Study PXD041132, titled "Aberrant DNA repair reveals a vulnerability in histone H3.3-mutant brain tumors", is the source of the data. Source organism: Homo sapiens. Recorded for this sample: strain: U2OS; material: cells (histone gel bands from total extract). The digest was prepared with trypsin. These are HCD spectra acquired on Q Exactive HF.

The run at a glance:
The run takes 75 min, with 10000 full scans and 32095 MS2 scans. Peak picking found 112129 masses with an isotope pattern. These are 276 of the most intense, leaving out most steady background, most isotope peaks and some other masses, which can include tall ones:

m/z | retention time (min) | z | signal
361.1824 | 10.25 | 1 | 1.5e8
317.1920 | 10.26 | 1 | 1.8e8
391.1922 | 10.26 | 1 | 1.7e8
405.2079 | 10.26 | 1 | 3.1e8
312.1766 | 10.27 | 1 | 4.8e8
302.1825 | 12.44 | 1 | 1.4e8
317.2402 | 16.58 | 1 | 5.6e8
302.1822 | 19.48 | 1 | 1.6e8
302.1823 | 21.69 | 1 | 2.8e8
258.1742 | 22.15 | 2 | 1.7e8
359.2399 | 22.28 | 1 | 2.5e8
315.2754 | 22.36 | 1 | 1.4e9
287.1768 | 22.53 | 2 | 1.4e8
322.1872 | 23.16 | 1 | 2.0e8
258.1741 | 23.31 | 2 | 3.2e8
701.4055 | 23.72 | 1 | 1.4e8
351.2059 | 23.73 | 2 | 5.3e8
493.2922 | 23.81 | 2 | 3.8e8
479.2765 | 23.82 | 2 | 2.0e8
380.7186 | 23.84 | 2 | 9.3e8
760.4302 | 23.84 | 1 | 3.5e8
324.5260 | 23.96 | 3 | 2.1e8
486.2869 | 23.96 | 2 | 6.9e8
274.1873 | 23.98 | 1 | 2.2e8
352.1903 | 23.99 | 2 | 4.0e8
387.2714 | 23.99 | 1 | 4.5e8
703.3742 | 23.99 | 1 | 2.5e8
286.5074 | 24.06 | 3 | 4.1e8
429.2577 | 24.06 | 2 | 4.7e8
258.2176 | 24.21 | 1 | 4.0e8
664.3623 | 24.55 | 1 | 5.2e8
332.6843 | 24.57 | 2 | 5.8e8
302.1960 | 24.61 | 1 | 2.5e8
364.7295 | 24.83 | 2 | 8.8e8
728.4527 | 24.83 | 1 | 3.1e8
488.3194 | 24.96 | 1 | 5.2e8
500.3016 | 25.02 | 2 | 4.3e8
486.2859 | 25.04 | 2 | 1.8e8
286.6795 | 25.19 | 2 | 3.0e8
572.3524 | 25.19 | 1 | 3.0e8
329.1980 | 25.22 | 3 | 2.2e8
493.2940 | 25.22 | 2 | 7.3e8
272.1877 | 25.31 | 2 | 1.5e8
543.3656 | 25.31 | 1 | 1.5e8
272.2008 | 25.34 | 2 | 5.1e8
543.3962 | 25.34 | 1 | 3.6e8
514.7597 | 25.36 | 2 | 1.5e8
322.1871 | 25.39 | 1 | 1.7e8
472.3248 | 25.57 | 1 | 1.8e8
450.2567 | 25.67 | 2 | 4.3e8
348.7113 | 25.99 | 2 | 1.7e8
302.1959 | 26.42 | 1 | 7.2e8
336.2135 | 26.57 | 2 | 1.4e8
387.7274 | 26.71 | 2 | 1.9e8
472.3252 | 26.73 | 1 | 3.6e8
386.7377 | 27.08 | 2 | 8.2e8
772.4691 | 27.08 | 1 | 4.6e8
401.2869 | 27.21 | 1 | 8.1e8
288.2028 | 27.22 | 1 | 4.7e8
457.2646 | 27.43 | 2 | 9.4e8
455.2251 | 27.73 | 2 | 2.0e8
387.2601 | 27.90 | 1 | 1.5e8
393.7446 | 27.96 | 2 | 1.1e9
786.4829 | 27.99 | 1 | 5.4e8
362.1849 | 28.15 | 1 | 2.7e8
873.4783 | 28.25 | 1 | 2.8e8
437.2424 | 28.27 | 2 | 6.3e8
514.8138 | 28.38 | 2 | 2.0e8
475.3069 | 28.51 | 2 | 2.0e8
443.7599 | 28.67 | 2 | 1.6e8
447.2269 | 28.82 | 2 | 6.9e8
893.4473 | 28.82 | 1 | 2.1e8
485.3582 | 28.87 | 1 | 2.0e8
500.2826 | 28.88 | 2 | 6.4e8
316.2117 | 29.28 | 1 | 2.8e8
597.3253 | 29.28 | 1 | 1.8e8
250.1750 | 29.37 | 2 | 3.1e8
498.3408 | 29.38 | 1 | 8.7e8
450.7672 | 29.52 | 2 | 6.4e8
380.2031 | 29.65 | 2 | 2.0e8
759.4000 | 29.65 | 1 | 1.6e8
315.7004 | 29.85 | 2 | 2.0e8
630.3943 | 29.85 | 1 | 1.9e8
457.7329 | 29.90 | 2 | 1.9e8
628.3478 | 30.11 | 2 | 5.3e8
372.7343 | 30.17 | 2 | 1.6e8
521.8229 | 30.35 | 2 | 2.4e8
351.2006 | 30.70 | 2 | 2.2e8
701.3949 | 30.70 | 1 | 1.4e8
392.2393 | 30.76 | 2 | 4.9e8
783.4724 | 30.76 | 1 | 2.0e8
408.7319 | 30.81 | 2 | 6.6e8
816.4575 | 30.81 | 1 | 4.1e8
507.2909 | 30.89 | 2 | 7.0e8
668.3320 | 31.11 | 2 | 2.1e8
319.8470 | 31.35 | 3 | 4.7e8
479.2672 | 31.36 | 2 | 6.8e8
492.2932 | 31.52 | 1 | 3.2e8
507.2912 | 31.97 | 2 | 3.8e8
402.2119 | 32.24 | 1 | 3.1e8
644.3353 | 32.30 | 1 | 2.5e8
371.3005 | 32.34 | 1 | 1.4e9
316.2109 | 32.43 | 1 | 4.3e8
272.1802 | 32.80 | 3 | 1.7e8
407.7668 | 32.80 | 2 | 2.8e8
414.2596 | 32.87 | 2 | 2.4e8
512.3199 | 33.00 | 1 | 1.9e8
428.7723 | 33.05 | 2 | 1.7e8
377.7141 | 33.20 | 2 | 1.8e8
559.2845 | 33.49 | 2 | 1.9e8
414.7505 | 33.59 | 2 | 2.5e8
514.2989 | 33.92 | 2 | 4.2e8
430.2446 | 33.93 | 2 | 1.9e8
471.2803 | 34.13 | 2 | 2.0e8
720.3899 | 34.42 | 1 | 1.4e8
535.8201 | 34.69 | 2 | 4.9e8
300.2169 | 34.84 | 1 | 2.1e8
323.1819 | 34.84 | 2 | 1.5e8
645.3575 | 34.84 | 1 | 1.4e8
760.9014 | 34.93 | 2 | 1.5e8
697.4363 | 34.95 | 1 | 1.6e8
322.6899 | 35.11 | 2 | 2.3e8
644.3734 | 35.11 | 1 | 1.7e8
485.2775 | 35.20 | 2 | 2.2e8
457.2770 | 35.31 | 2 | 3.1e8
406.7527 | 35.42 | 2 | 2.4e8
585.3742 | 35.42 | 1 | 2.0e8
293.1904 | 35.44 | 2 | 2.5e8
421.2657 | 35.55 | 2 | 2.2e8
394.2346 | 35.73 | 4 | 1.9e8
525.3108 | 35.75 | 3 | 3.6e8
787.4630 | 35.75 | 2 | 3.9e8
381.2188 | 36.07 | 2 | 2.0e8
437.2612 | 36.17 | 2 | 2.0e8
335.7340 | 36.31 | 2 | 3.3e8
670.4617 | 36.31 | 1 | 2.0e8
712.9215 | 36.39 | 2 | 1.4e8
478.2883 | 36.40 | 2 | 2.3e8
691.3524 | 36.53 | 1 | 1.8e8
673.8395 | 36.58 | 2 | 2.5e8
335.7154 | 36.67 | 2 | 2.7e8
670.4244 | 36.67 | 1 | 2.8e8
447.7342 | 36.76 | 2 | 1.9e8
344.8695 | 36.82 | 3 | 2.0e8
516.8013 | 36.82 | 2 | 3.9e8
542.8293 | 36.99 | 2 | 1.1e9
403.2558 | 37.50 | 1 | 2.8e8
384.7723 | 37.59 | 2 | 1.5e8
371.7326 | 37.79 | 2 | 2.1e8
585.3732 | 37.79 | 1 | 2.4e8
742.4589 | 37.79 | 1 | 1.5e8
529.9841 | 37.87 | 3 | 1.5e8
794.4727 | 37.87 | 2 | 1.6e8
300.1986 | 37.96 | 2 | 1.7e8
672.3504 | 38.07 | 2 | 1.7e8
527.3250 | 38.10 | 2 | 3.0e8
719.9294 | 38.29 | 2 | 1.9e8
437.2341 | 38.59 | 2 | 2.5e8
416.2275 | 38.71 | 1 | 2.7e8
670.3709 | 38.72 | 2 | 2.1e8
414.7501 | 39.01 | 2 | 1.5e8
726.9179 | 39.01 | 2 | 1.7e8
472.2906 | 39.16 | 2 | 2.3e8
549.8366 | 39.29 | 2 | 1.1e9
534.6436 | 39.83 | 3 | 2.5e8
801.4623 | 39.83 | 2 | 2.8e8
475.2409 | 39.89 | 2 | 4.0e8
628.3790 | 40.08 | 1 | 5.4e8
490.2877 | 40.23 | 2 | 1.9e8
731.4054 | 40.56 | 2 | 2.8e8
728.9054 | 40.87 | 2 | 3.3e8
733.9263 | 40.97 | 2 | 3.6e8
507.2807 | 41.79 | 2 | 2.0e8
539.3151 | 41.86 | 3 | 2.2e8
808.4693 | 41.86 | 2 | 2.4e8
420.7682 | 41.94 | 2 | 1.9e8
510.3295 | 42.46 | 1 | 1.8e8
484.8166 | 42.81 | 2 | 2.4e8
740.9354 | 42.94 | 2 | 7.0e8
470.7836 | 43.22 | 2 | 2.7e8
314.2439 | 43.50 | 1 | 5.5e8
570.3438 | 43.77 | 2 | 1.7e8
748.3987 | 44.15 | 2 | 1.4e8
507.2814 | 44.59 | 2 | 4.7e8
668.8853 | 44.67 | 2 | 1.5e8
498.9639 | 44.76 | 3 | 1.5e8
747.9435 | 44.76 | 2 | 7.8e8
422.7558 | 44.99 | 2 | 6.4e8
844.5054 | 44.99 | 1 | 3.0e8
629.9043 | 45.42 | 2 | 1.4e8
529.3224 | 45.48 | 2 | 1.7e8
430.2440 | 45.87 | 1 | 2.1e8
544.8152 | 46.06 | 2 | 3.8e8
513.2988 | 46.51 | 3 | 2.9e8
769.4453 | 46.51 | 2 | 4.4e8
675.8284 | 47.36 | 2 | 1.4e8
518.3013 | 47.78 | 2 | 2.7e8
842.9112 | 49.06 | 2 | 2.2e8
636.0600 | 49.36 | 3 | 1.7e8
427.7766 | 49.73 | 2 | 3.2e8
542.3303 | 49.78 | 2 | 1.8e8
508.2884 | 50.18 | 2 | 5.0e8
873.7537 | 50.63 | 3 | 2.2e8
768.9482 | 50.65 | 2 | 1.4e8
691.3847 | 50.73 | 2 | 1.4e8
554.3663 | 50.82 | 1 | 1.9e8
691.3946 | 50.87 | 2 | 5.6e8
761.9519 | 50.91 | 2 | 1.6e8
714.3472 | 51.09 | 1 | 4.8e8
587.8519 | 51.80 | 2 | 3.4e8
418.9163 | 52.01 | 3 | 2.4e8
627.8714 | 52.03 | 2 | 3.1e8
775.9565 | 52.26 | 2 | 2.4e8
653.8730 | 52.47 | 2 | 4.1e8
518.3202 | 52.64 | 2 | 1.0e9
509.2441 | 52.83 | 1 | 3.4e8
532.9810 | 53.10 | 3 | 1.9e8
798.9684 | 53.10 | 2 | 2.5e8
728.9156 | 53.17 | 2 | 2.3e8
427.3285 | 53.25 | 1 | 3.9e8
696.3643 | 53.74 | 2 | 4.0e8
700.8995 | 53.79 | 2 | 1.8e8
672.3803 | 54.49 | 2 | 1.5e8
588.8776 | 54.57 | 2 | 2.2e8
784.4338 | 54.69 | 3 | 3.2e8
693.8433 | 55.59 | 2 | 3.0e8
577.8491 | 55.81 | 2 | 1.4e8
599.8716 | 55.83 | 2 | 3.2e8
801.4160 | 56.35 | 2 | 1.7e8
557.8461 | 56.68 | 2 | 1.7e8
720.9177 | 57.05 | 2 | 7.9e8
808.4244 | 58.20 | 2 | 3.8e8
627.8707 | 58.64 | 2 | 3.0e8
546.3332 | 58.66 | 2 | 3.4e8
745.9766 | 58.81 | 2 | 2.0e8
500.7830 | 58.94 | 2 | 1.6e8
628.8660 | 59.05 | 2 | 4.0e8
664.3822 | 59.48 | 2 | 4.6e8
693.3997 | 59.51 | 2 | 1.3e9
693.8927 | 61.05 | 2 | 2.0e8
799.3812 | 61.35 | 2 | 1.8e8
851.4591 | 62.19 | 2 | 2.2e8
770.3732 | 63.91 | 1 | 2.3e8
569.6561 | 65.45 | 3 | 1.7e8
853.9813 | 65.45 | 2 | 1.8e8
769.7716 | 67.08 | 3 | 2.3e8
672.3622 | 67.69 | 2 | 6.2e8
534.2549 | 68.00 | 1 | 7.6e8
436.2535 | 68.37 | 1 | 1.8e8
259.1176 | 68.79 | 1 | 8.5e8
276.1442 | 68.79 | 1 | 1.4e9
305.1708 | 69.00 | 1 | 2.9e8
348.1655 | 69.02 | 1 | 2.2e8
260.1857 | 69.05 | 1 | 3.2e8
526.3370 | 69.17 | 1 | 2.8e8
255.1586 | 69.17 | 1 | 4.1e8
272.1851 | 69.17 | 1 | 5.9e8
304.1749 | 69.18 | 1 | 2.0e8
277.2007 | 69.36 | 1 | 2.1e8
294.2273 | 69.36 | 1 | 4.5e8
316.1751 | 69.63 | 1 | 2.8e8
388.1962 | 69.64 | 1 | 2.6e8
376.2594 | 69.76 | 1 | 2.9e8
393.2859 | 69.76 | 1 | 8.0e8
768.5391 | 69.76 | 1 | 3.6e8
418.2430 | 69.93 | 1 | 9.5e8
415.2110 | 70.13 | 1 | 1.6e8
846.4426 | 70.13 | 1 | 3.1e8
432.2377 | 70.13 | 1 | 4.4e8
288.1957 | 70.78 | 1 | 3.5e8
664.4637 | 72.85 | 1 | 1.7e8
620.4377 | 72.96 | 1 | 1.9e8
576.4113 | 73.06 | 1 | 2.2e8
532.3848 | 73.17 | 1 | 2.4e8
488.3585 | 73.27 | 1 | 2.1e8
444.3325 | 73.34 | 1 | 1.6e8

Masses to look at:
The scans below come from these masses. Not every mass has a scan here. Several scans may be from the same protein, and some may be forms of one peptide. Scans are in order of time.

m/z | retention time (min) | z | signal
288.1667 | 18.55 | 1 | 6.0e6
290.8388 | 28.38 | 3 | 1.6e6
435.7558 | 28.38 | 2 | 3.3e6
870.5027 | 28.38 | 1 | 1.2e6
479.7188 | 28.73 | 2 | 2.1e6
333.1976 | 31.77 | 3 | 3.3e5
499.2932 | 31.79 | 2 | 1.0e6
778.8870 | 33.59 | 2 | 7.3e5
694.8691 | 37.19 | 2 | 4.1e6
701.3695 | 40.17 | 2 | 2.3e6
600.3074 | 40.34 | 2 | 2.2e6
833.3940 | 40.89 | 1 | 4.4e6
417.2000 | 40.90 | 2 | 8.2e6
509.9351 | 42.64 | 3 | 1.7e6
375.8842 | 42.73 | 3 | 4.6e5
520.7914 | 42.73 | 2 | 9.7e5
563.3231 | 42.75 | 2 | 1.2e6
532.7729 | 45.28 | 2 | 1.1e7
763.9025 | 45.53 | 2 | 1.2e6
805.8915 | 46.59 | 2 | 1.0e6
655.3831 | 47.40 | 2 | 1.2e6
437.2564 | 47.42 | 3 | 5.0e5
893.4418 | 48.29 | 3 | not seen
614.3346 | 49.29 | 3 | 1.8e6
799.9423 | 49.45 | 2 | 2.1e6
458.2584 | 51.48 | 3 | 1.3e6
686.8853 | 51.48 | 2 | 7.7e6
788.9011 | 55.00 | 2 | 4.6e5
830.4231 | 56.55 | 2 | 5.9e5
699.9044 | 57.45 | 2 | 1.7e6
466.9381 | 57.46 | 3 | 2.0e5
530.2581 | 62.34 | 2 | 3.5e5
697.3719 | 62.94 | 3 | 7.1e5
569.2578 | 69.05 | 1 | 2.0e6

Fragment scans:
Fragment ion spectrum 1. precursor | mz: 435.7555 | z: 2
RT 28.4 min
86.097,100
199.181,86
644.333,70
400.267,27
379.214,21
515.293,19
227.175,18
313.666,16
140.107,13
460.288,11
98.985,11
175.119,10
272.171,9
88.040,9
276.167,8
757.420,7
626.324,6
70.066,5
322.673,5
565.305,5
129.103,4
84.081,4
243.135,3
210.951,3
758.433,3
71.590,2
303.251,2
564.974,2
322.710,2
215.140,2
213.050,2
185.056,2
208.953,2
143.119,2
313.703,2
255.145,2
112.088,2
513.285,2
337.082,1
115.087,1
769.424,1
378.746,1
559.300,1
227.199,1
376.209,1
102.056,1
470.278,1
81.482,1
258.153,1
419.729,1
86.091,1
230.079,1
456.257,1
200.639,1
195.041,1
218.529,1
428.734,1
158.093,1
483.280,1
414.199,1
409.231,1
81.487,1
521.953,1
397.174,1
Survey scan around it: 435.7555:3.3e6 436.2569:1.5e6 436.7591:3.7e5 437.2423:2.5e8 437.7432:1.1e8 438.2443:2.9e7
ID: LIEDKPR
ID confidence: firm, 99%
Labelled peaks:
imm P	70.07
imm K-NH3	84.08
imm L/I	86.10
imm D	88.04
imm E	102.06
imm R-NH3	112.09
y(1)-NH3	158.09
y(1)	175.12
a(2)	199.18
internal IE-CO	215.14
b(2)	227.18
internal IE	243.14
y(2)-NH3	255.15
y(4)(2+)	258.15
y(2)	272.17
y(5)-H2O(2+)	313.67
y(5)(2+)	322.67
y(6)(2+)	379.21
y(3)	400.27
y(4)	515.29
y(5)-H2O	626.32
y(5)	644.33
y(6)	757.42

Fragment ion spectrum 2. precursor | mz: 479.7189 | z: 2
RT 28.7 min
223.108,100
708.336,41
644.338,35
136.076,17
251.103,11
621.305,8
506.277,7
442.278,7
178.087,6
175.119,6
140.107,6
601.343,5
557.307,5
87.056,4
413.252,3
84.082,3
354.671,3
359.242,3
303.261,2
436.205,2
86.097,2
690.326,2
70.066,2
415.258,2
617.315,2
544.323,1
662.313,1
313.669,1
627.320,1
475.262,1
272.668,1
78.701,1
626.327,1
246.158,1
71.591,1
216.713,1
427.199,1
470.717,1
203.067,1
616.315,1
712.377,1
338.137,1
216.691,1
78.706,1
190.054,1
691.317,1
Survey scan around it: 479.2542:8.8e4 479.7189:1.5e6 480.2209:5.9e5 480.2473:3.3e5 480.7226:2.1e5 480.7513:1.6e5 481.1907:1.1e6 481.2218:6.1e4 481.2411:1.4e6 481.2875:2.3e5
ID: SYSDM[+15.9949]K[+56.0262]R
ID confidence: good, 90%
Labelled peaks:
imm Y	136.08
y(1)	175.12
internal SD	203.07
a(2)	223.11
b(2)	251.10
b(3)	338.14
y(5)(2+)	354.67
y(2)	359.24
y(6)-H2O(2+)	427.20
y(6)(2+)	436.21
y(3)-CH4SO	442.28
parent-H2O(2+)	470.72
y(3)	506.28
y(4)-CH4SO	557.31
y(4)	621.31
y(5)-CH4SO	644.34
y(5)-H2O	690.33
y(5)-NH3	691.32
y(5)	708.34

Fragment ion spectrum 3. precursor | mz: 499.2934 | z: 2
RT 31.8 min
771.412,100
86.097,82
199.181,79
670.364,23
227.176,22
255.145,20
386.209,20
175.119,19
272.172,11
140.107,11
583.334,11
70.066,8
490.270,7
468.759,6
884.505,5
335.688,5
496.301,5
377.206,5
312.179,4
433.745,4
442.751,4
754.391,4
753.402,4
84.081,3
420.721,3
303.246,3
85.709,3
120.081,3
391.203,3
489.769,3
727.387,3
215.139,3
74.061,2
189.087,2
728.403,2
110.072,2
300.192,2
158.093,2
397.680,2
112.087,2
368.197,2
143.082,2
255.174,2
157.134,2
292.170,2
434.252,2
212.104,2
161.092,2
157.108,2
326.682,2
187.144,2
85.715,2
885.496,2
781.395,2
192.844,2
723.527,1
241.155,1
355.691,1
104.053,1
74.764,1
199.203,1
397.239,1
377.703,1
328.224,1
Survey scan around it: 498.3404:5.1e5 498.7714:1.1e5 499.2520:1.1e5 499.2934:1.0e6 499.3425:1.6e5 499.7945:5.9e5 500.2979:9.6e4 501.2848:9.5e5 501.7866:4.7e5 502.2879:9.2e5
ID: LITSSK[+56.0262]HR
ID confidence: good, 90%
Labelled peaks:
imm T	74.06
imm L/I	86.10
imm H	110.07
imm R-NH3	112.09
y(1)-H2O	157.11
y(1)-NH3	158.09
internal TS-CO	161.09
y(1)	175.12
internal IT-CO	187.14
internal TS	189.09
a(2)	199.18
internal IT	215.14
b(2)	227.18
y(4)(2+)	292.17
y(2)	312.18
y(5)-H2O(2+)	326.68
b(3)	328.22
y(5)(2+)	335.69
y(6)-H2O(2+)	377.21
y(6)(2+)	386.21
y(7)-H2O(2+)	433.75
y(7)(2+)	442.75
y(3)	496.30
y(4)	583.33
y(5)	670.36
y(6)-H2O	753.40
y(6)-NH3	754.39
y(6)	771.41

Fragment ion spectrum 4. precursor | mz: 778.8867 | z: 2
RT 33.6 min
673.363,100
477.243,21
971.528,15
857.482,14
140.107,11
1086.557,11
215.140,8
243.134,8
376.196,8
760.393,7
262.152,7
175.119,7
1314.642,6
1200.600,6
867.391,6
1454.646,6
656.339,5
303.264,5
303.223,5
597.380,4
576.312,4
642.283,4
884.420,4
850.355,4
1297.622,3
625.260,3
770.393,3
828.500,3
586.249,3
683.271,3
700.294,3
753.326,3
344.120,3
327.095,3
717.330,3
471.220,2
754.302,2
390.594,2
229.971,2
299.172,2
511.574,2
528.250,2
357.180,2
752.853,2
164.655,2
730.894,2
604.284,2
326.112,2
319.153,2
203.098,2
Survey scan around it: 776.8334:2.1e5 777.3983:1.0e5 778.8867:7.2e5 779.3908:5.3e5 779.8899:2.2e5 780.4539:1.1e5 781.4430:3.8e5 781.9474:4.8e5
ID: LENNDNK[+56.0262]PVTNSR
ID confidence: good, 90%
Labelled peaks:
y(1)	175.12
a(2)	215.14
b(2)	243.13
y(2)	262.15
internal NK[+56.0262]	299.17
internal NND	344.12
b(3)	357.18
y(3)	376.20
b(4)	471.22
y(4)	477.24
y(5)	576.31
b(5)	586.25
y(6)-NH3	656.34
y(6)	673.36
b(6)-NH3	683.27
b(6)	700.29
y(7)	857.48
b(7)-NH3	867.39
b(7)	884.42
y(8)	971.53
y(9)	1086.56
y(10)	1200.60
y(11)-NH3	1297.62
y(11)	1314.64

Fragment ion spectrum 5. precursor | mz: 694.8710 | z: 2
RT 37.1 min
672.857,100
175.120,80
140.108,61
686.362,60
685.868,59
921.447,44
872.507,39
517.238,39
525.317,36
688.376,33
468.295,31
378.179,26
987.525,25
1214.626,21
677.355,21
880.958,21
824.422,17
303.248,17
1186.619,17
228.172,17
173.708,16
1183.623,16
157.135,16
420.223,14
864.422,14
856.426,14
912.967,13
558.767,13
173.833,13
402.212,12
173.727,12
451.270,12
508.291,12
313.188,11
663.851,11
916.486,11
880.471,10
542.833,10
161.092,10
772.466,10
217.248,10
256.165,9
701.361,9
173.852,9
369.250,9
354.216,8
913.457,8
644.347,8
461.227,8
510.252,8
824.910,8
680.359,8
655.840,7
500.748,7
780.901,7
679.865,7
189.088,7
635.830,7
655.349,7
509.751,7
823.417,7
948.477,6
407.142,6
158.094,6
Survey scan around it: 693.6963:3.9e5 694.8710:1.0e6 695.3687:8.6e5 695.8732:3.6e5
ID: TSGRDK[+56.0262]YGPPVR
ID confidence: good, 90%
Labelled peaks:
y(1)-NH3	158.09
a(2)	161.09
y(1)	175.12
b(2)	189.09
y(3)-NH3	354.22
b(4)	402.21
y(4)-NH3	451.27
b(8)(2+)	461.23
y(4)	468.30
b(9)-H2O(2+)	500.75
y(5)-NH3	508.29
b(9)(2+)	509.75
b(9)(2+) 13C	510.25
b(5)	517.24
y(5)	525.32
y(11)-NH3(2+)	635.83
y(11)(2+)	644.35
parent-H2O(2+)	685.87
parent-NH3(2+)	686.36
y(6)	688.38
b(6)	701.36
b(7)	864.42
y(7)	872.51
b(8)	921.45
y(8)	987.53
y(10)-NH3	1183.62
a(11)	1186.62
b(11)	1214.63

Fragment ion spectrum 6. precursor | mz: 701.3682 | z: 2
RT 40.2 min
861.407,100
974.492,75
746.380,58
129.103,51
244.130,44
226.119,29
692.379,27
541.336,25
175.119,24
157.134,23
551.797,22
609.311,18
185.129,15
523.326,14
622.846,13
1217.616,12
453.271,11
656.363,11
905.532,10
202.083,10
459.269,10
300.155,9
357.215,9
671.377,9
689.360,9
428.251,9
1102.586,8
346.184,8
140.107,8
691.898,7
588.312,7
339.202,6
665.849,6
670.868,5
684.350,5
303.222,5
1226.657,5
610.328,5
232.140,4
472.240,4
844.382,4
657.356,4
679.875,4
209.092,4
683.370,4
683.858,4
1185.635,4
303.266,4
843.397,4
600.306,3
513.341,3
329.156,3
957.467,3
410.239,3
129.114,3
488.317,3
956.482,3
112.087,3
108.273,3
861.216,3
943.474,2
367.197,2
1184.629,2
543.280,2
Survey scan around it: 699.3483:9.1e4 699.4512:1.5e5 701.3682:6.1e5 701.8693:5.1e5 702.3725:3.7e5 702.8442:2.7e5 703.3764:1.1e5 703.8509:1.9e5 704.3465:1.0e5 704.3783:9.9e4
ID: ALDKLDGTEINGR
ID confidence: firm, 99%
Labelled peaks:
imm R-NH3	112.09
imm R	129.11
a(2)	157.13
y(1)	175.12
b(2)	185.13
y(2)	232.14
internal DK	244.13
b(3)	300.16
y(3)-NH3	329.16
y(3)	346.18
internal LDK	357.22
b(4)-H2O	410.24
b(4)	428.25
y(4)	459.27
b(9)(2+)	472.24
a(5)	513.34
b(5)-H2O	523.33
b(5)	541.34
y(10)-NH3(2+)	543.28
y(10)(2+)	551.80
y(5)	588.31
y(11)-H2O(2+)	600.31
y(11)(2+)	609.31
b(6)	656.36
y(12)(2+)	665.85
y(6)	689.36
y(7)	746.38
y(8)-H2O	843.40
y(8)-NH3	844.38
y(8)	861.41
b(9)	943.47
y(9)-H2O	956.48
y(9)-NH3	957.47
y(9)	974.49
y(10)	1102.59
y(11)	1217.62

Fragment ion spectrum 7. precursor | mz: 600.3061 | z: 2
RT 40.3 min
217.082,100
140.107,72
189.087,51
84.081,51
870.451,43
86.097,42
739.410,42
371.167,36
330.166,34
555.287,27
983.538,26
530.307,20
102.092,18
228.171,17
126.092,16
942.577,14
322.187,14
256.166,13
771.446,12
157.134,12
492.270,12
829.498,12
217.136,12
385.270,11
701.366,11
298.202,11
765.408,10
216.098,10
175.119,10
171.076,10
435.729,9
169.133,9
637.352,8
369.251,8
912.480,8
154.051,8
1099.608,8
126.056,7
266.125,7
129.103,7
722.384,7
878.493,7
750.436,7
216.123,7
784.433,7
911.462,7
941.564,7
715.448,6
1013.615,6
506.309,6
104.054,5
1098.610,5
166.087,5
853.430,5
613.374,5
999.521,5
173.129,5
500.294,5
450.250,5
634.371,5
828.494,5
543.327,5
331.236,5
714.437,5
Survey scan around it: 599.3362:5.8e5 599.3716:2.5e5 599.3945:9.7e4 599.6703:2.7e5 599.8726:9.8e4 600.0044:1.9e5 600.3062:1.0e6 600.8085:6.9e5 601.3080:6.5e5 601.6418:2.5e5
ID: SELMK[+56.0262]K[+56.0262]HQS
ID confidence: good, 90%
Labelled peaks:
imm L/I	86.10
imm M	104.05
a(2)	189.09
y(2)-H2O	216.10
b(2)	217.08
internal HQ	266.13
internal K[+56.0262]H	322.19
b(3)	330.17
internal K[+56.0262]K[+56.0262]	369.25
y(3)	371.17
y(6)(2+)	435.73
y(7)(2+)	492.27
internal MK[+56.0262]K[+56.0262]	500.29
internal K[+56.0262]K[+56.0262]H	506.31
y(4)	555.29
internal LMK[+56.0262]K[+56.0262]	613.37
internal K[+56.0262]K[+56.0262]HQ	634.37
internal MK[+56.0262]K[+56.0262]H	637.35
y(5)-NH3	722.38
y(5)	739.41
y(6)-NH3	853.43
y(6)	870.45
y(7)	983.54

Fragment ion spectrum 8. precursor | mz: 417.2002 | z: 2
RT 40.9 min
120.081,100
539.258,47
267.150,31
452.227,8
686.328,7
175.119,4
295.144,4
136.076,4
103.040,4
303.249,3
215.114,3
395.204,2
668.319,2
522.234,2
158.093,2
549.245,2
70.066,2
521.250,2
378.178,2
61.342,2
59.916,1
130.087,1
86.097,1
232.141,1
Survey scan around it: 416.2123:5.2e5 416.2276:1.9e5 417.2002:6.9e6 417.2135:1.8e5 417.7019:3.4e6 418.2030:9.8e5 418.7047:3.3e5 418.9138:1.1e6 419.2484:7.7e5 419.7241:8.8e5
ID: FFSGYGR
ID confidence: firm, 99%
Labelled peaks:
imm F	120.08
imm Y	136.08
y(1)-NH3	158.09
y(1)	175.12
y(2)-NH3	215.11
y(2)	232.14
a(2)	267.15
b(2)	295.14
y(3)-NH3	378.18
y(3)	395.20
y(4)	452.23
y(5)-H2O	521.25
y(5)-NH3	522.23
y(5)	539.26
y(6)-H2O	668.32
y(6)	686.33

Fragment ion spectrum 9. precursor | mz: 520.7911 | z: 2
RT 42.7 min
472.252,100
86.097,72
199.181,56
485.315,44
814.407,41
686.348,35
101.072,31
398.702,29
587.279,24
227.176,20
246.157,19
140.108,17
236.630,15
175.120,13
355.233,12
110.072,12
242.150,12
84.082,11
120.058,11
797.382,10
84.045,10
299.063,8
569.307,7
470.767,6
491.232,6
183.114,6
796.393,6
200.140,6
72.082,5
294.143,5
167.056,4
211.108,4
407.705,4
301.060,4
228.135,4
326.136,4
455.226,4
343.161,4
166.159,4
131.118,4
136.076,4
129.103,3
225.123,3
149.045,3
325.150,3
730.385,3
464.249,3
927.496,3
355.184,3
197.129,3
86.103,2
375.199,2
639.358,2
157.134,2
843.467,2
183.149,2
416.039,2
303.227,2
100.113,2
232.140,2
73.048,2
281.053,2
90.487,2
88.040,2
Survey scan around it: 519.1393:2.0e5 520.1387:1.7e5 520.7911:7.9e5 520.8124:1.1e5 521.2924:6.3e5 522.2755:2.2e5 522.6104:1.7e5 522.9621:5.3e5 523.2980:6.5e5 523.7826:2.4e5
ID: LLQVDPEAR
ID confidence: firm, 99%
Labelled peaks:
imm V	72.08
imm E-H2O	84.05
imm L/I	86.10
imm D	88.04
imm Q	101.07
y(1)	175.12
a(2)	199.18
internal QV-CO	200.14
b(2)	227.18
internal QV	228.14
y(4)(2+)	236.63
internal LQ	242.15
y(2)	246.16
y(5)(2+)	294.14
internal QVD	343.16
b(3)	355.23
y(3)	375.20
y(7)-H2O(2+)	398.70
y(7)(2+)	407.71
y(4)-NH3	455.23
y(8)(2+)	464.25
y(4)	472.25
y(5)	587.28
y(6)	686.35
y(7)-H2O	796.39
y(7)-NH3	797.38
y(7)	814.41
y(8)	927.50

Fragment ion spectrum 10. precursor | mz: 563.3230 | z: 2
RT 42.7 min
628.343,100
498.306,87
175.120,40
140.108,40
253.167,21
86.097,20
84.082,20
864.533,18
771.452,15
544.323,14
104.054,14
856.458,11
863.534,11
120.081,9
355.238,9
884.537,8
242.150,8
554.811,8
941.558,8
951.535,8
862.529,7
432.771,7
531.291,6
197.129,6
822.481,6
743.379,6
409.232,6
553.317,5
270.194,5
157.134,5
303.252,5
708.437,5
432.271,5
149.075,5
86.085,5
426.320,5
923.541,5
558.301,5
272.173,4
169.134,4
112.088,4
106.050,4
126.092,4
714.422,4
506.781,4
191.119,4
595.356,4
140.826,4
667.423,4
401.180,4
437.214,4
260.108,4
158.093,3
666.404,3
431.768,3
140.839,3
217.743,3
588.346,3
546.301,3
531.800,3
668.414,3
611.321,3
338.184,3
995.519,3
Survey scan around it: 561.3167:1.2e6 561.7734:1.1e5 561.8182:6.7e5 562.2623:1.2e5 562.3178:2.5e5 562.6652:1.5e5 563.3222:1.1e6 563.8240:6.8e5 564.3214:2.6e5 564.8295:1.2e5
ID: LRIDPINER
ID confidence: firm, 99%
Labelled peaks:
imm L/I	86.10
imm R-NH3	112.09
y(1)-NH3	158.09
y(1)	175.12
b(2)-NH3	253.17
b(2)	270.19
y(3)-NH3	401.18
b(4)	498.31
y(8)(2+)	506.78
y(4)	531.29
parent-NH3(2+)	554.81
b(5)	595.36
y(5)-NH3	611.32
y(5)	628.34
b(6)	708.44
y(6)	743.38
b(7)	822.48
y(7)	856.46
a(8)	923.54
b(8)	951.54
y(8)-NH3	995.52

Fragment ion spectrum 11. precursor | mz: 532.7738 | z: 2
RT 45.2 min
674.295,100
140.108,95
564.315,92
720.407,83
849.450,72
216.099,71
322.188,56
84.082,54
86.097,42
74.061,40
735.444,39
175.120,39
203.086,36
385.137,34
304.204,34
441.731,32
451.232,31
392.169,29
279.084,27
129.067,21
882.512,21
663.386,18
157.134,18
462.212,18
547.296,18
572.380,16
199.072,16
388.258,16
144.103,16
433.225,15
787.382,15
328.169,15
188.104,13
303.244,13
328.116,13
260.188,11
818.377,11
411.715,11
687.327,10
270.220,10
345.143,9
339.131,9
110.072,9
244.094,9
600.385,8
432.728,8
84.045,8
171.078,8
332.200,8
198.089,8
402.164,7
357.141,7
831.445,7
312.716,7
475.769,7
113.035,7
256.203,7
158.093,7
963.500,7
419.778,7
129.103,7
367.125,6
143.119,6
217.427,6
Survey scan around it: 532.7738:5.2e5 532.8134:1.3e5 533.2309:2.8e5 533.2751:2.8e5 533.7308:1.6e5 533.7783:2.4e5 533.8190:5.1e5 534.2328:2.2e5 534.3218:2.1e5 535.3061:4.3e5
ID: TNEGVIEFR
ID confidence: firm, 99%
Labelled peaks:
a(1)	74.06
imm E-H2O	84.05
imm L/I	86.10
y(1)-NH3	158.09
y(1)	175.12
a(2)	188.10
b(2)-H2O	198.09
b(2)-NH3	199.07
b(2)	216.10
internal NE	244.09
y(2)	322.19
b(3)-NH3	328.12
y(5)(2+)	332.20
b(3)	345.14
b(4)-NH3	385.14
b(4)	402.16
y(3)-H2O	433.23
y(3)	451.23
y(4)	564.32
y(5)	663.39
y(6)	720.41
y(7)-H2O	831.45
y(7)	849.45
y(8)	963.50

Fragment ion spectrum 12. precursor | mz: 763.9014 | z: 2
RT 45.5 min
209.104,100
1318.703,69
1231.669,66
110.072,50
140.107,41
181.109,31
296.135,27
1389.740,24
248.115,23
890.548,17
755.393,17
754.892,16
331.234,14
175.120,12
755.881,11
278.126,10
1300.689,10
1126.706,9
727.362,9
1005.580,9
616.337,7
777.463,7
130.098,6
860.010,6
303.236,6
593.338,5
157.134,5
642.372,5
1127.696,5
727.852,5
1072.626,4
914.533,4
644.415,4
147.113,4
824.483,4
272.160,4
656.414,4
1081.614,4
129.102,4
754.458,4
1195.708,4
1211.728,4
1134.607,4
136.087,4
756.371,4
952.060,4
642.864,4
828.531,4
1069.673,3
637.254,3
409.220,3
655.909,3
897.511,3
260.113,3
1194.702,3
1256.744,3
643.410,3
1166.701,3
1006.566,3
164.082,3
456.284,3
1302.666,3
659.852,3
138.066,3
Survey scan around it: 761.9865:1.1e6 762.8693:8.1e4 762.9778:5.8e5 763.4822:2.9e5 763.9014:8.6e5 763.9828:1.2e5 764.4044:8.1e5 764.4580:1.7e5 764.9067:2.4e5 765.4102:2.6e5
ID: HASPEDIK[+56.0262]K[+56.0262]AYR
ID confidence: good, 90%
Labelled peaks:
imm H	110.07
y(1)	175.12
a(2)	181.11
b(2)	209.10
b(3)-H2O	278.13
b(3)	296.14
y(3)	409.22
y(4)	593.34
y(9)(2+)	616.34
b(6)	637.25
y(10)(2+)	659.85
parent-H2O(2+)	754.89
parent-NH3(2+)	755.39
y(5)	777.46
y(6)	890.55
y(7)	1005.58
y(8)	1134.61
y(9)	1231.67
y(10)-H2O	1300.69
y(10)	1318.70
y(11)	1389.74

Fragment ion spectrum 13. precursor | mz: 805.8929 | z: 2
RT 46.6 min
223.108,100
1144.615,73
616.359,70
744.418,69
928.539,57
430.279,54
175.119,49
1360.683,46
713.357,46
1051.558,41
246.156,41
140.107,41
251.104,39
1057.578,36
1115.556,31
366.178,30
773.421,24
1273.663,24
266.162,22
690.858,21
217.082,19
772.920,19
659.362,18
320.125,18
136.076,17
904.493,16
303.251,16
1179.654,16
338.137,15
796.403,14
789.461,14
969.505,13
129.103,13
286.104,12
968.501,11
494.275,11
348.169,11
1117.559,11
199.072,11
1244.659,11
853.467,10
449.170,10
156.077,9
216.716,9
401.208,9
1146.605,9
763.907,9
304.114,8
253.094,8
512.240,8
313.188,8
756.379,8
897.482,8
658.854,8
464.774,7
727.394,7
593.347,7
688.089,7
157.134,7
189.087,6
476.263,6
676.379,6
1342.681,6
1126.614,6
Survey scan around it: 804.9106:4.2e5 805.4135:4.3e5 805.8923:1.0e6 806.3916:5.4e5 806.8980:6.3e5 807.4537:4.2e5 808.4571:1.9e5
ID: SYSESEK[+56.0262]QWK[+56.0262]AR
ID confidence: good, 90%
Labelled peaks:
imm Y	136.08
y(1)	175.12
internal SE-CO	189.09
internal SE-H2O	199.07
internal SE	217.08
a(2)	223.11
y(2)	246.16
b(2)	251.10
internal SES-H2O	286.10
internal SES	304.11
internal K[+56.0262]Q	313.19
b(3)-H2O	320.13
b(3)	338.14
y(3)	430.28
b(4)-H2O	449.17
y(6)(2+)	464.77
y(4)	616.36
y(5)-NH3	727.39
y(5)	744.42
y(6)	928.54
y(7)	1057.58
y(8)-H2O	1126.61
y(8)	1144.62
y(9)	1273.66
y(10)-H2O	1342.68
y(10)	1360.68

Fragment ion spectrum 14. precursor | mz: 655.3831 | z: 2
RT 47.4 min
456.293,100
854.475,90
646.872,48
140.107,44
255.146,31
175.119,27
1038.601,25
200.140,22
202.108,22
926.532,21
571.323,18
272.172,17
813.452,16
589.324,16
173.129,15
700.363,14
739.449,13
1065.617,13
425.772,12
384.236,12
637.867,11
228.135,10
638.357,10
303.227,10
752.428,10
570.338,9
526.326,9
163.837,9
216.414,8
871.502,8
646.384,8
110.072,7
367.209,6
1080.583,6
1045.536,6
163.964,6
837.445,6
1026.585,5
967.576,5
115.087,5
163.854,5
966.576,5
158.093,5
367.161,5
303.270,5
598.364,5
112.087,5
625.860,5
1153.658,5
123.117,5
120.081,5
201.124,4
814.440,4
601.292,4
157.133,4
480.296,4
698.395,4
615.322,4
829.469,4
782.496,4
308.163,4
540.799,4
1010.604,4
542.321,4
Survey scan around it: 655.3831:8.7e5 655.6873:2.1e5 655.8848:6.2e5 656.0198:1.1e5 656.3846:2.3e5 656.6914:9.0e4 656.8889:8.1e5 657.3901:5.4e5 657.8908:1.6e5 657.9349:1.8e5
ID: NIRLIEDK[+56.0262]PR
ID confidence: good, 90%
Labelled peaks:
imm R-NH3	112.09
y(1)-NH3	158.09
y(1)	175.12
a(2)	200.14
b(2)	228.14
y(2)-NH3	255.15
y(2)	272.17
b(3)-NH3	367.21
b(3)	384.24
y(3)	456.29
b(4)-NH3	480.30
y(4)	571.32
y(9)(2+)	598.36
parent-H2O(2+)	646.38
parent-NH3(2+)	646.87
y(5)	700.36
b(6)	739.45
y(6)	813.45
b(7)-NH3	837.45
b(7)	854.48
y(7)	926.53
a(8)	1010.60
b(8)	1038.60
y(8)-NH3	1065.62

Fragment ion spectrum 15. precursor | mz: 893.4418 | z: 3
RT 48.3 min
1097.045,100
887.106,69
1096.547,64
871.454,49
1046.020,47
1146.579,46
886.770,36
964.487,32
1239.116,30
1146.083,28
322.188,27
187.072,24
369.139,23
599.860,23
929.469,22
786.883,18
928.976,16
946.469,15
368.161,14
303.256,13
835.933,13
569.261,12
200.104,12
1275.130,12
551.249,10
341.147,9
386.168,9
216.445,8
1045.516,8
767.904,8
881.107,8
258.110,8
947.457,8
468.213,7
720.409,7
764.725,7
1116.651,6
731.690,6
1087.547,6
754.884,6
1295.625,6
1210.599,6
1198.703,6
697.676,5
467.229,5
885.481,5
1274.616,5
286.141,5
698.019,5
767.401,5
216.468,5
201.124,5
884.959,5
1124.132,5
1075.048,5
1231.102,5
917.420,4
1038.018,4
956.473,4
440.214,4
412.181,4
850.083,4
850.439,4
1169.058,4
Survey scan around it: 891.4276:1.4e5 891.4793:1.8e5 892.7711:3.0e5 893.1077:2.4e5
ID: QAGEVTYADAHK[+56.0262]ERTNEGVIEFR at M+2
ID confidence: good, 90%
Labelled peaks:
internal GE	187.07
b(2)	200.10
internal VT	201.12
internal AGE	258.11
internal GEV	286.14
y(2)	322.19
b(4)-H2O	368.16
b(4)-NH3	369.14
b(4)	386.17
b(5)-H2O	467.23
b(5)-NH3	468.21
b(6)-NH3	569.26
y(6)	720.41
y(12)(2+)	767.40
y(12)(2+) 13C	767.90
y(13)(2+)	835.93
y(22)(3+)	850.08
y(14)(2+)	871.45
parent-H2O(3+)	886.77
parent-NH3(3+)	887.11
y(15)(2+)	928.98
y(15)(2+) 13C	929.47
y(8)-NH3	946.47
y(16)(2+)	964.49
y(17)(2+)	1046.02
y(18)-H2O(2+)	1087.55
y(18)(2+)	1096.55
y(18)(2+) 13C	1097.05
y(19)(2+)	1146.08
y(19)(2+) 13C	1146.58
b(21)-H2O(2+)	1169.06
y(20)(2+)	1210.60
y(21)(2+)	1239.12
y(22)(2+)	1274.62

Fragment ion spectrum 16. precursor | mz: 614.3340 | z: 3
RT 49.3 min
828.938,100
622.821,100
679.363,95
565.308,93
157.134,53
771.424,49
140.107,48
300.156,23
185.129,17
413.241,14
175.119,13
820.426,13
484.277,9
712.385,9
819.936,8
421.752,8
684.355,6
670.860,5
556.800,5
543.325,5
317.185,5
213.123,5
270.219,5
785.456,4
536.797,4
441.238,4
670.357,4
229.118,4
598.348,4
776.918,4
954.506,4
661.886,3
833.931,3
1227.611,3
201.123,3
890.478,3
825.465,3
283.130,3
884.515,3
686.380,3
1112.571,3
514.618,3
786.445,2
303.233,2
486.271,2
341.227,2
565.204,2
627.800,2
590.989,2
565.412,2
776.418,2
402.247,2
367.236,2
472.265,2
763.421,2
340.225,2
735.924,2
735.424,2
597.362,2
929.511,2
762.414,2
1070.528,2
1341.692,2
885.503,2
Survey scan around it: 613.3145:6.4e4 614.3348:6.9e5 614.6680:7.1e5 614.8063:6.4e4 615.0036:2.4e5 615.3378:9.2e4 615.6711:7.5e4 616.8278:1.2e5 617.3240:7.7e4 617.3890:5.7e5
Against scan 6, this peptide measures about 439.26 Da heavier. The peaks in common include scan 6's b(2), b(3) and y(1). Moved by the same mass, divided by the ion's charge: scan 6's y(10)(2+) to 771.42 (y(13)(2+) here), y(11)(2+) to 828.94 (y(14)(2+) here).
ID: ALDK[+56.0262]LDGTEINGRNIR
ID confidence: good, 90%
Labelled peaks:
a(2)	157.13
y(1)	175.12
b(2)	185.13
internal LD-CO	201.12
internal LD	229.12
b(3)	300.16
y(3)	402.25
y(7)-NH3(2+)	413.24
y(7)(2+)	421.75
b(4)	484.28
y(8)(2+)	486.27
y(13)(3+)	514.62
y(9)(2+)	536.80
b(10)(2+)	556.80
y(10)(2+)	565.31
b(5)	597.36
y(5)-NH3	598.35
y(11)(2+)	622.82
y(12)-H2O(2+)	670.36
y(12)-H2O(2+) 13C	670.86
y(12)(2+)	679.36
b(6)	712.39
y(13)-H2O(2+)	762.41
y(13)(2+)	771.42
y(14)-H2O(2+)	819.94
y(14)-NH3(2+)	820.43
y(7)-NH3	825.47
y(14)(2+)	828.94
y(8)-NH3	954.51
y(11)-NH3	1227.61

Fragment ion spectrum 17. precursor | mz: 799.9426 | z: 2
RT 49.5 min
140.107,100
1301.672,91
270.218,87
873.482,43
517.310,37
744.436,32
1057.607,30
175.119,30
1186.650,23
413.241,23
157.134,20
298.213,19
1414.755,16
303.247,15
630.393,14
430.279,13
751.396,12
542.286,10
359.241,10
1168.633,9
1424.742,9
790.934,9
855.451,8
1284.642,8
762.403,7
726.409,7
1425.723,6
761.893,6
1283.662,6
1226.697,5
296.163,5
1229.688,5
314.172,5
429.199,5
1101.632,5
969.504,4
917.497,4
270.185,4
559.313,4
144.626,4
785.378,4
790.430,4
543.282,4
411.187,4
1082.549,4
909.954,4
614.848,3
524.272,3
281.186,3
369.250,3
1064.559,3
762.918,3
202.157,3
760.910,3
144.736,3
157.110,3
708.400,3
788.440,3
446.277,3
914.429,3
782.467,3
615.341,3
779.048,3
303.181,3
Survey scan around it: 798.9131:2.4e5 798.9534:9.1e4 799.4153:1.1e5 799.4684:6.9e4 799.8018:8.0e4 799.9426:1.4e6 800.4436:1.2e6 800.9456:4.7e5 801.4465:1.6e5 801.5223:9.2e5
ID: LIGEELAQLK[+72.0211]EQR
ID confidence: speculative, 35%
Labelled peaks:
y(1)-H2O	157.11
y(1)	175.12
internal ELA-H2O	296.16
y(2)	303.18
internal ELA	314.17
b(4)	413.24
internal IGEE	429.20
b(5)-H2O	524.27
b(5)	542.29
b(7)-H2O	708.40
b(7)	726.41
parent-H2O(2+)	790.93
y(6)	873.48
y(8)	1057.61
y(9)-H2O	1168.63
y(9)	1186.65

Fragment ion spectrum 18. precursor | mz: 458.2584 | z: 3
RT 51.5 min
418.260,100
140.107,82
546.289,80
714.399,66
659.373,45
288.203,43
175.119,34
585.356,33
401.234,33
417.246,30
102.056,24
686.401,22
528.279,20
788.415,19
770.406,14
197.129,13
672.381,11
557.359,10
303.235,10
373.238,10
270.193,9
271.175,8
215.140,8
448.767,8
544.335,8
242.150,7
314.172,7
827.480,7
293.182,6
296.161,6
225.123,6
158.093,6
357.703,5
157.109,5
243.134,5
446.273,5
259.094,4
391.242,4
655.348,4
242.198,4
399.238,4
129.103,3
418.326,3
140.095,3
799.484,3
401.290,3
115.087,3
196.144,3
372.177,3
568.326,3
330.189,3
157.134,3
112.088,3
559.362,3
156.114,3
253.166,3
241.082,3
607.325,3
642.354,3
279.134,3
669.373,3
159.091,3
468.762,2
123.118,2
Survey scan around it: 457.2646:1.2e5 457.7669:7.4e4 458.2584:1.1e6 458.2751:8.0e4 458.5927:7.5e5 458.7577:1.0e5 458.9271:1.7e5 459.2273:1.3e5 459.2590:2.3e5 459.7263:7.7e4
ID: RLMK[+56.0262]ELEEIR
ID confidence: good, 90%
Labelled peaks:
imm E	102.06
imm R-NH3	112.09
y(1)-H2O	157.11
y(1)-NH3	158.09
y(1)	175.12
internal EL-CO	215.14
internal EL-H2O	225.12
internal EE-H2O	241.08
a(2)	242.20
internal EL	243.13
b(2)-NH3	253.17
internal EE	259.09
b(2)	270.19
y(2)-NH3	271.18
y(2)	288.20
b(4)(2+)	293.18
internal K[+56.0262]E-H2O	296.16
internal K[+56.0262]E	314.17
y(5)(2+)	330.19
b(5)(2+)	357.70
internal ELE	372.18
a(3)	373.24
y(3)-H2O	399.24
b(3)	401.23
y(3)	417.25
y(4)-H2O	528.28
y(4)	546.29
a(4)	557.36
b(4)-NH3	568.33
b(4)	585.36
y(5)	659.37
a(5)	686.40
b(5)	714.40
y(6)-H2O	770.41
y(6)	788.42
a(6)	799.48
b(6)	827.48

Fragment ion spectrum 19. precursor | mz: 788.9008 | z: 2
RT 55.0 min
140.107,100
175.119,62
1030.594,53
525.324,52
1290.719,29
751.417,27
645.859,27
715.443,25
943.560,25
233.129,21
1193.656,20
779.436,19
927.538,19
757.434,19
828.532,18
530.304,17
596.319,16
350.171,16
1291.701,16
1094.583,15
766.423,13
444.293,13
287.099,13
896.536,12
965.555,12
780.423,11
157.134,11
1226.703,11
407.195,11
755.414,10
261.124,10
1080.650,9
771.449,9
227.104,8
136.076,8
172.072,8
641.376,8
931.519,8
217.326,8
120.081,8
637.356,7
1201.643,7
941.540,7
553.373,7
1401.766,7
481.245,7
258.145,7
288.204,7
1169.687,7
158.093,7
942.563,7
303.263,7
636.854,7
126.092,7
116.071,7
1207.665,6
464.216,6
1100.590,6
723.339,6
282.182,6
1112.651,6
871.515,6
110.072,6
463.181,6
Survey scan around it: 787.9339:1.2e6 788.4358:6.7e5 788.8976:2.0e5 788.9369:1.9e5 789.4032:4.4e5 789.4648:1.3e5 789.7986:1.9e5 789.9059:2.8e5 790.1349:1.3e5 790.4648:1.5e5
ID: GGGDPYSDLSK[+56.0262]GVLR
ID confidence: good, 90%
Labelled peaks:
imm Y	136.08
y(1)-NH3	158.09
b(3)	172.07
y(1)	175.12
b(4)	287.10
y(2)	288.20
y(4)	444.29
internal DPYS	463.18
y(11)-H2O(2+)	636.85
y(11)-H2O(2+) 13C	637.36
y(11)(2+)	645.86
y(6)	715.44
y(7)	828.53
y(8)	943.56
y(9)	1030.59
y(10)	1193.66
y(11)	1290.72

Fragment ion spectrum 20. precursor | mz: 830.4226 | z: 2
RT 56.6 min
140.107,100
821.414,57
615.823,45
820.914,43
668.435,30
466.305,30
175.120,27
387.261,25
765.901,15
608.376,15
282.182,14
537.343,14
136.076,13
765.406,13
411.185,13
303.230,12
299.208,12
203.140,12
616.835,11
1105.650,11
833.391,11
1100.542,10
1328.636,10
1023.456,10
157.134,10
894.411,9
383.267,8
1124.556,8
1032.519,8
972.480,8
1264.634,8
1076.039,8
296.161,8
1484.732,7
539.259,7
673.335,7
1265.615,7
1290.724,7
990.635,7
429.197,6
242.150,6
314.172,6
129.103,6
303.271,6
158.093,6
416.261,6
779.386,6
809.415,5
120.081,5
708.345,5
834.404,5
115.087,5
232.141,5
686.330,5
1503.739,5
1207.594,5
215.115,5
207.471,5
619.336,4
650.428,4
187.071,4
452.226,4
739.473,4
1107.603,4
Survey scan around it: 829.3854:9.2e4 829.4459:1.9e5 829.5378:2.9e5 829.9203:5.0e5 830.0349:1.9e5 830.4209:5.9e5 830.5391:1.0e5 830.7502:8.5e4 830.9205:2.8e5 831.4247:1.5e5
ID: EK[+56.0262]DIQRFFSGYGR at M+1
ID confidence: good, 90%
Labelled peaks:
imm F	120.08
imm Y	136.08
y(1)-NH3	158.09
y(1)	175.12
y(2)-NH3	215.12
y(2)	232.14
internal IQ	242.15
b(2)-H2O	296.16
b(2)	314.17
b(3)-H2O	411.19
b(3)	429.20
y(4)	452.23
y(5)	539.26
y(10)(2+)	615.82
y(11)(2+)	673.34
y(6)	686.33
y(12)(2+)	765.41
y(12)(2+) 13C	765.90
b(6)-NH3	809.42
parent-H2O(2+)	820.91
parent-NH3(2+)	821.41
y(7)	833.39
y(8)-NH3	972.48
y(9)-NH3	1100.54
b(9)	1207.59
b(10)	1264.63
y(11)-NH3	1328.64
b(12)	1484.73

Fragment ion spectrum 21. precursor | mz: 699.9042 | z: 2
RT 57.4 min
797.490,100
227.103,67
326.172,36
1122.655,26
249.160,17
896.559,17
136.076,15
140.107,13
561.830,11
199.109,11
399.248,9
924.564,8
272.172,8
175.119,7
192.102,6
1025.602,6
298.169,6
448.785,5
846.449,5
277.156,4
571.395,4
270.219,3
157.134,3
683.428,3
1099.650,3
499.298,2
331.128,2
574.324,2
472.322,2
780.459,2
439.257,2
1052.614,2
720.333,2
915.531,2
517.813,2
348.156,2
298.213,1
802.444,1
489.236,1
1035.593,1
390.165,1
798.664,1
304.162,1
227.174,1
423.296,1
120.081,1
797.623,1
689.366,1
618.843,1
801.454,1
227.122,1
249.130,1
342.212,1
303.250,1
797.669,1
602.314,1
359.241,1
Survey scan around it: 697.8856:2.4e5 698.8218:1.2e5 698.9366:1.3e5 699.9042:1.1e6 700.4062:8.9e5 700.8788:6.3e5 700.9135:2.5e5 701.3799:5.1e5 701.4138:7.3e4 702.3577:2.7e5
ID: LYPEVPEVLK[+56.0262]R
ID confidence: good, 90%
Labelled peaks:
imm Y	136.08
y(1)	175.12
internal PE-CO	199.11
internal PE	227.10
a(2)	249.16
internal LK[+56.0262]-CO	270.22
b(2)	277.16
internal LK[+56.0262]	298.21
internal PEV	326.17
y(2)-NH3	342.21
y(2)	359.24
internal YPE	390.17
y(6)(2+)	399.25
internal PEVL	439.26
y(7)(2+)	448.79
y(3)	472.32
internal YPEV	489.24
y(9)(2+)	561.83
y(4)	571.40
y(6)-NH3	780.46
y(6)	797.49
y(7)	896.56
y(8)	1025.60
y(9)	1122.66

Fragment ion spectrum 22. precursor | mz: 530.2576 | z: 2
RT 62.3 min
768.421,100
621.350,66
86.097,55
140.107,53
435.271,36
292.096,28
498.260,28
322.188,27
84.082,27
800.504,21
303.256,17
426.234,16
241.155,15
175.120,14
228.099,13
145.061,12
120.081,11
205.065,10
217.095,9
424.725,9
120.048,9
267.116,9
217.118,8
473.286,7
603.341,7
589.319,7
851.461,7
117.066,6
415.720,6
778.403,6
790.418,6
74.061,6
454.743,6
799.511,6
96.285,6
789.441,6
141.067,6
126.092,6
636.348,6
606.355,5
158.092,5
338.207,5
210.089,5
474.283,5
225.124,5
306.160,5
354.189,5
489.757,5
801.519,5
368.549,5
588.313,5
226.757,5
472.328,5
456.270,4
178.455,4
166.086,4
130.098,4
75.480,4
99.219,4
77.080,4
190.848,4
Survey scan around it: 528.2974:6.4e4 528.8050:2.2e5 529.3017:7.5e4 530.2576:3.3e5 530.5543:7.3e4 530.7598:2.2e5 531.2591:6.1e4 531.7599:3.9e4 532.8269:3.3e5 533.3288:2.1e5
ID: SGM[+15.9949]FWLRF
ID confidence: firm, 99%
Labelled peaks:
imm L/I	86.10
a(2)	117.07
imm F	120.08
b(2)	145.06
y(1)	166.09
internal GM[+15.9949]	205.07
b(3)-CH4SO	228.10
b(3)	292.10
y(2)	322.19
y(3)	435.27
internal WLR	456.27
parent-CH4SO(2+)	498.26
y(4)-H2O	603.34
y(4)	621.35
y(5)	768.42
y(6)-CH4SO	851.46

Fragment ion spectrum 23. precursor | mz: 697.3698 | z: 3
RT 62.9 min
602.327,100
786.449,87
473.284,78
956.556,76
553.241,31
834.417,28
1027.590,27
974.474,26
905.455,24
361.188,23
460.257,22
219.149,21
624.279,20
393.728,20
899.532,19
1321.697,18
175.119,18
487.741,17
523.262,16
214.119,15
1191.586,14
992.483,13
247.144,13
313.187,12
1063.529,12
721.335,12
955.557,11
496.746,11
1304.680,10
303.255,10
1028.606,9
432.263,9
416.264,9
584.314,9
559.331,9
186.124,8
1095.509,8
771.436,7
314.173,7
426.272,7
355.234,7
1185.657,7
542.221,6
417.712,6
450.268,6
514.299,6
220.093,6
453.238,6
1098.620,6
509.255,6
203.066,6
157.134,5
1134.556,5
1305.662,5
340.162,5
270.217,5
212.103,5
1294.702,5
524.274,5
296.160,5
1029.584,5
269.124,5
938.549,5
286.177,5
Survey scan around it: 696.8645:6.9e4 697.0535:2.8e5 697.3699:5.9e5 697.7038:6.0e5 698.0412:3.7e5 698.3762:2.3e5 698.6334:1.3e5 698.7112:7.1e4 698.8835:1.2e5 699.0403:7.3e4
ID: APGPWDPLASAAGLK[+56.0262]EGGK[+56.0262]R
ID confidence: good, 90%
Labelled peaks:
y(1)	175.12
internal K[+56.0262]E-CO	286.18
internal K[+56.0262]E-H2O	296.16
internal AAGL	313.19
internal K[+56.0262]E	314.17
internal GLK[+56.0262]	355.23
y(6)(2+)	393.73
y(3)	416.26
internal AGLK[+56.0262]	426.27
y(7)(2+)	450.27
y(4)	473.28
b(5)	509.26
y(9)(2+)	514.30
internal PGPWD	553.24
y(5)-H2O	584.31
y(5)	602.33
b(6)	624.28
b(7)	721.34
y(6)	786.45
b(8)	834.42
y(7)	899.53
b(9)	905.46
y(8)-H2O	938.55
y(8)	956.56
b(10)-H2O	974.47
b(10)	992.48
y(9)	1027.59
b(11)	1063.53
y(10)	1098.62
b(12)	1134.56
y(11)	1185.66
b(13)	1191.59
b(14)	1304.68

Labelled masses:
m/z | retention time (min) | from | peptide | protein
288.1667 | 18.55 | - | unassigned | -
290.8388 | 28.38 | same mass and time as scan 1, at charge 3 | LIEDKPR | SRSF6
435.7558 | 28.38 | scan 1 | LIEDKPR | SRSF6
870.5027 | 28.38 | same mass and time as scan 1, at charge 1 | LIEDKPR | SRSF6
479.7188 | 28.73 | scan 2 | SYSDM[+15.9949]K[+56.0262]R | SRSF6 (or a close relative)
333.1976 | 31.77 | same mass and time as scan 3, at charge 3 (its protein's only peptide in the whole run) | LITSSK[+56.0262]HR | MINPP1 (rests on one peptide)
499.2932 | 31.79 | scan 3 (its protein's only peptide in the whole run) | LITSSK[+56.0262]HR | MINPP1 (rests on one peptide)
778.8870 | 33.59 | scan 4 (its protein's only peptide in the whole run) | LENNDNK[+56.0262]PVTNSR | YTHDF1 (or a close relative) (rests on one peptide)
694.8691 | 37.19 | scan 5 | TSGRDK[+56.0262]YGPPVR | SRSF6
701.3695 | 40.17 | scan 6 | ALDKLDGTEINGR | SRSF6
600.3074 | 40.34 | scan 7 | SELMK[+56.0262]K[+56.0262]HQS | CDKN2AIPNL
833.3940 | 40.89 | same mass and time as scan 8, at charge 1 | FFSGYGR | SRSF6
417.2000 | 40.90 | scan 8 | FFSGYGR | SRSF6
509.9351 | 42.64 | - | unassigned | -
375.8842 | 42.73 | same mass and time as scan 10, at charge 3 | LRIDPINER | ATXN3
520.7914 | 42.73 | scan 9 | LLQVDPEAR | PHKG2
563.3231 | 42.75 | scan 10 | LRIDPINER | ATXN3
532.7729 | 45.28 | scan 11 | TNEGVIEFR | SRSF6
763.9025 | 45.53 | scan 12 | HASPEDIK[+56.0262]K[+56.0262]AYR | DNAJB6
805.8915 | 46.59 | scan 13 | SYSESEK[+56.0262]QWK[+56.0262]AR | CDKN2AIPNL
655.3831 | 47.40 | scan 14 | NIRLIEDK[+56.0262]PR | SRSF6
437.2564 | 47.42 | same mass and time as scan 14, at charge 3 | NIRLIEDK[+56.0262]PR | SRSF6
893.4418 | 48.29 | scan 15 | QAGEVTYADAHK[+56.0262]ERTNEGVIEFR at M+2 | SRSF6
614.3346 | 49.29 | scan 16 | ALDK[+56.0262]LDGTEINGRNIR | SRSF6
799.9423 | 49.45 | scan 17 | LIGEELAQLK[+72.0211]EQR (only a guess) | ATXN3, if the peptide is right
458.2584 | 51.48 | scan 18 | RLMK[+56.0262]ELEEIR | UBE2L3 (or a close relative)
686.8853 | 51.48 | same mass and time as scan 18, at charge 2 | RLMK[+56.0262]ELEEIR | UBE2L3 (or a close relative)
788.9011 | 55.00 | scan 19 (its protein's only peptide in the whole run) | GGGDPYSDLSK[+56.0262]GVLR | CNNM3 (rests on one peptide)
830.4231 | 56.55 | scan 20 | EK[+56.0262]DIQRFFSGYGR at M+1 | SRSF6
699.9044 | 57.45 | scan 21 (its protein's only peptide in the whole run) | LYPEVPEVLK[+56.0262]R | MDP1 (rests on one peptide)
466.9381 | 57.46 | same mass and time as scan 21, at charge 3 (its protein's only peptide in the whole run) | LYPEVPEVLK[+56.0262]R | MDP1 (rests on one peptide)
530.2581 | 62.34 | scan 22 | SGM[+15.9949]FWLRF | UQCRC1
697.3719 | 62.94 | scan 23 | APGPWDPLASAAGLK[+56.0262]EGGK[+56.0262]R | DNAJB6
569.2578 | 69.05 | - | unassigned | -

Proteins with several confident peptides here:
- Scans 1, 2, 5, 6, 8, 11, 14, 15, 16 and 20: 10 peptides of Serine/arginine-rich splicing factor 6 (SRSF6, Q13247). These scans cover residues 15-27, 96-107 and 132-184 of its 344 residues. 1 of the peptides could also come from a close relative.
- Scans 7 and 13: 2 peptides of CDKN2AIP N-terminal-like protein (CDKN2AIPNL, Q96HQ2). These scans cover residues 29-40 and 108-116 of its 116 residues.
- Scans 12 and 23: 2 peptides of DnaJ homolog subfamily B member 6 (DNAJB6, O75190). These scans cover residues 13-24 and 288-307 of its 326 residues.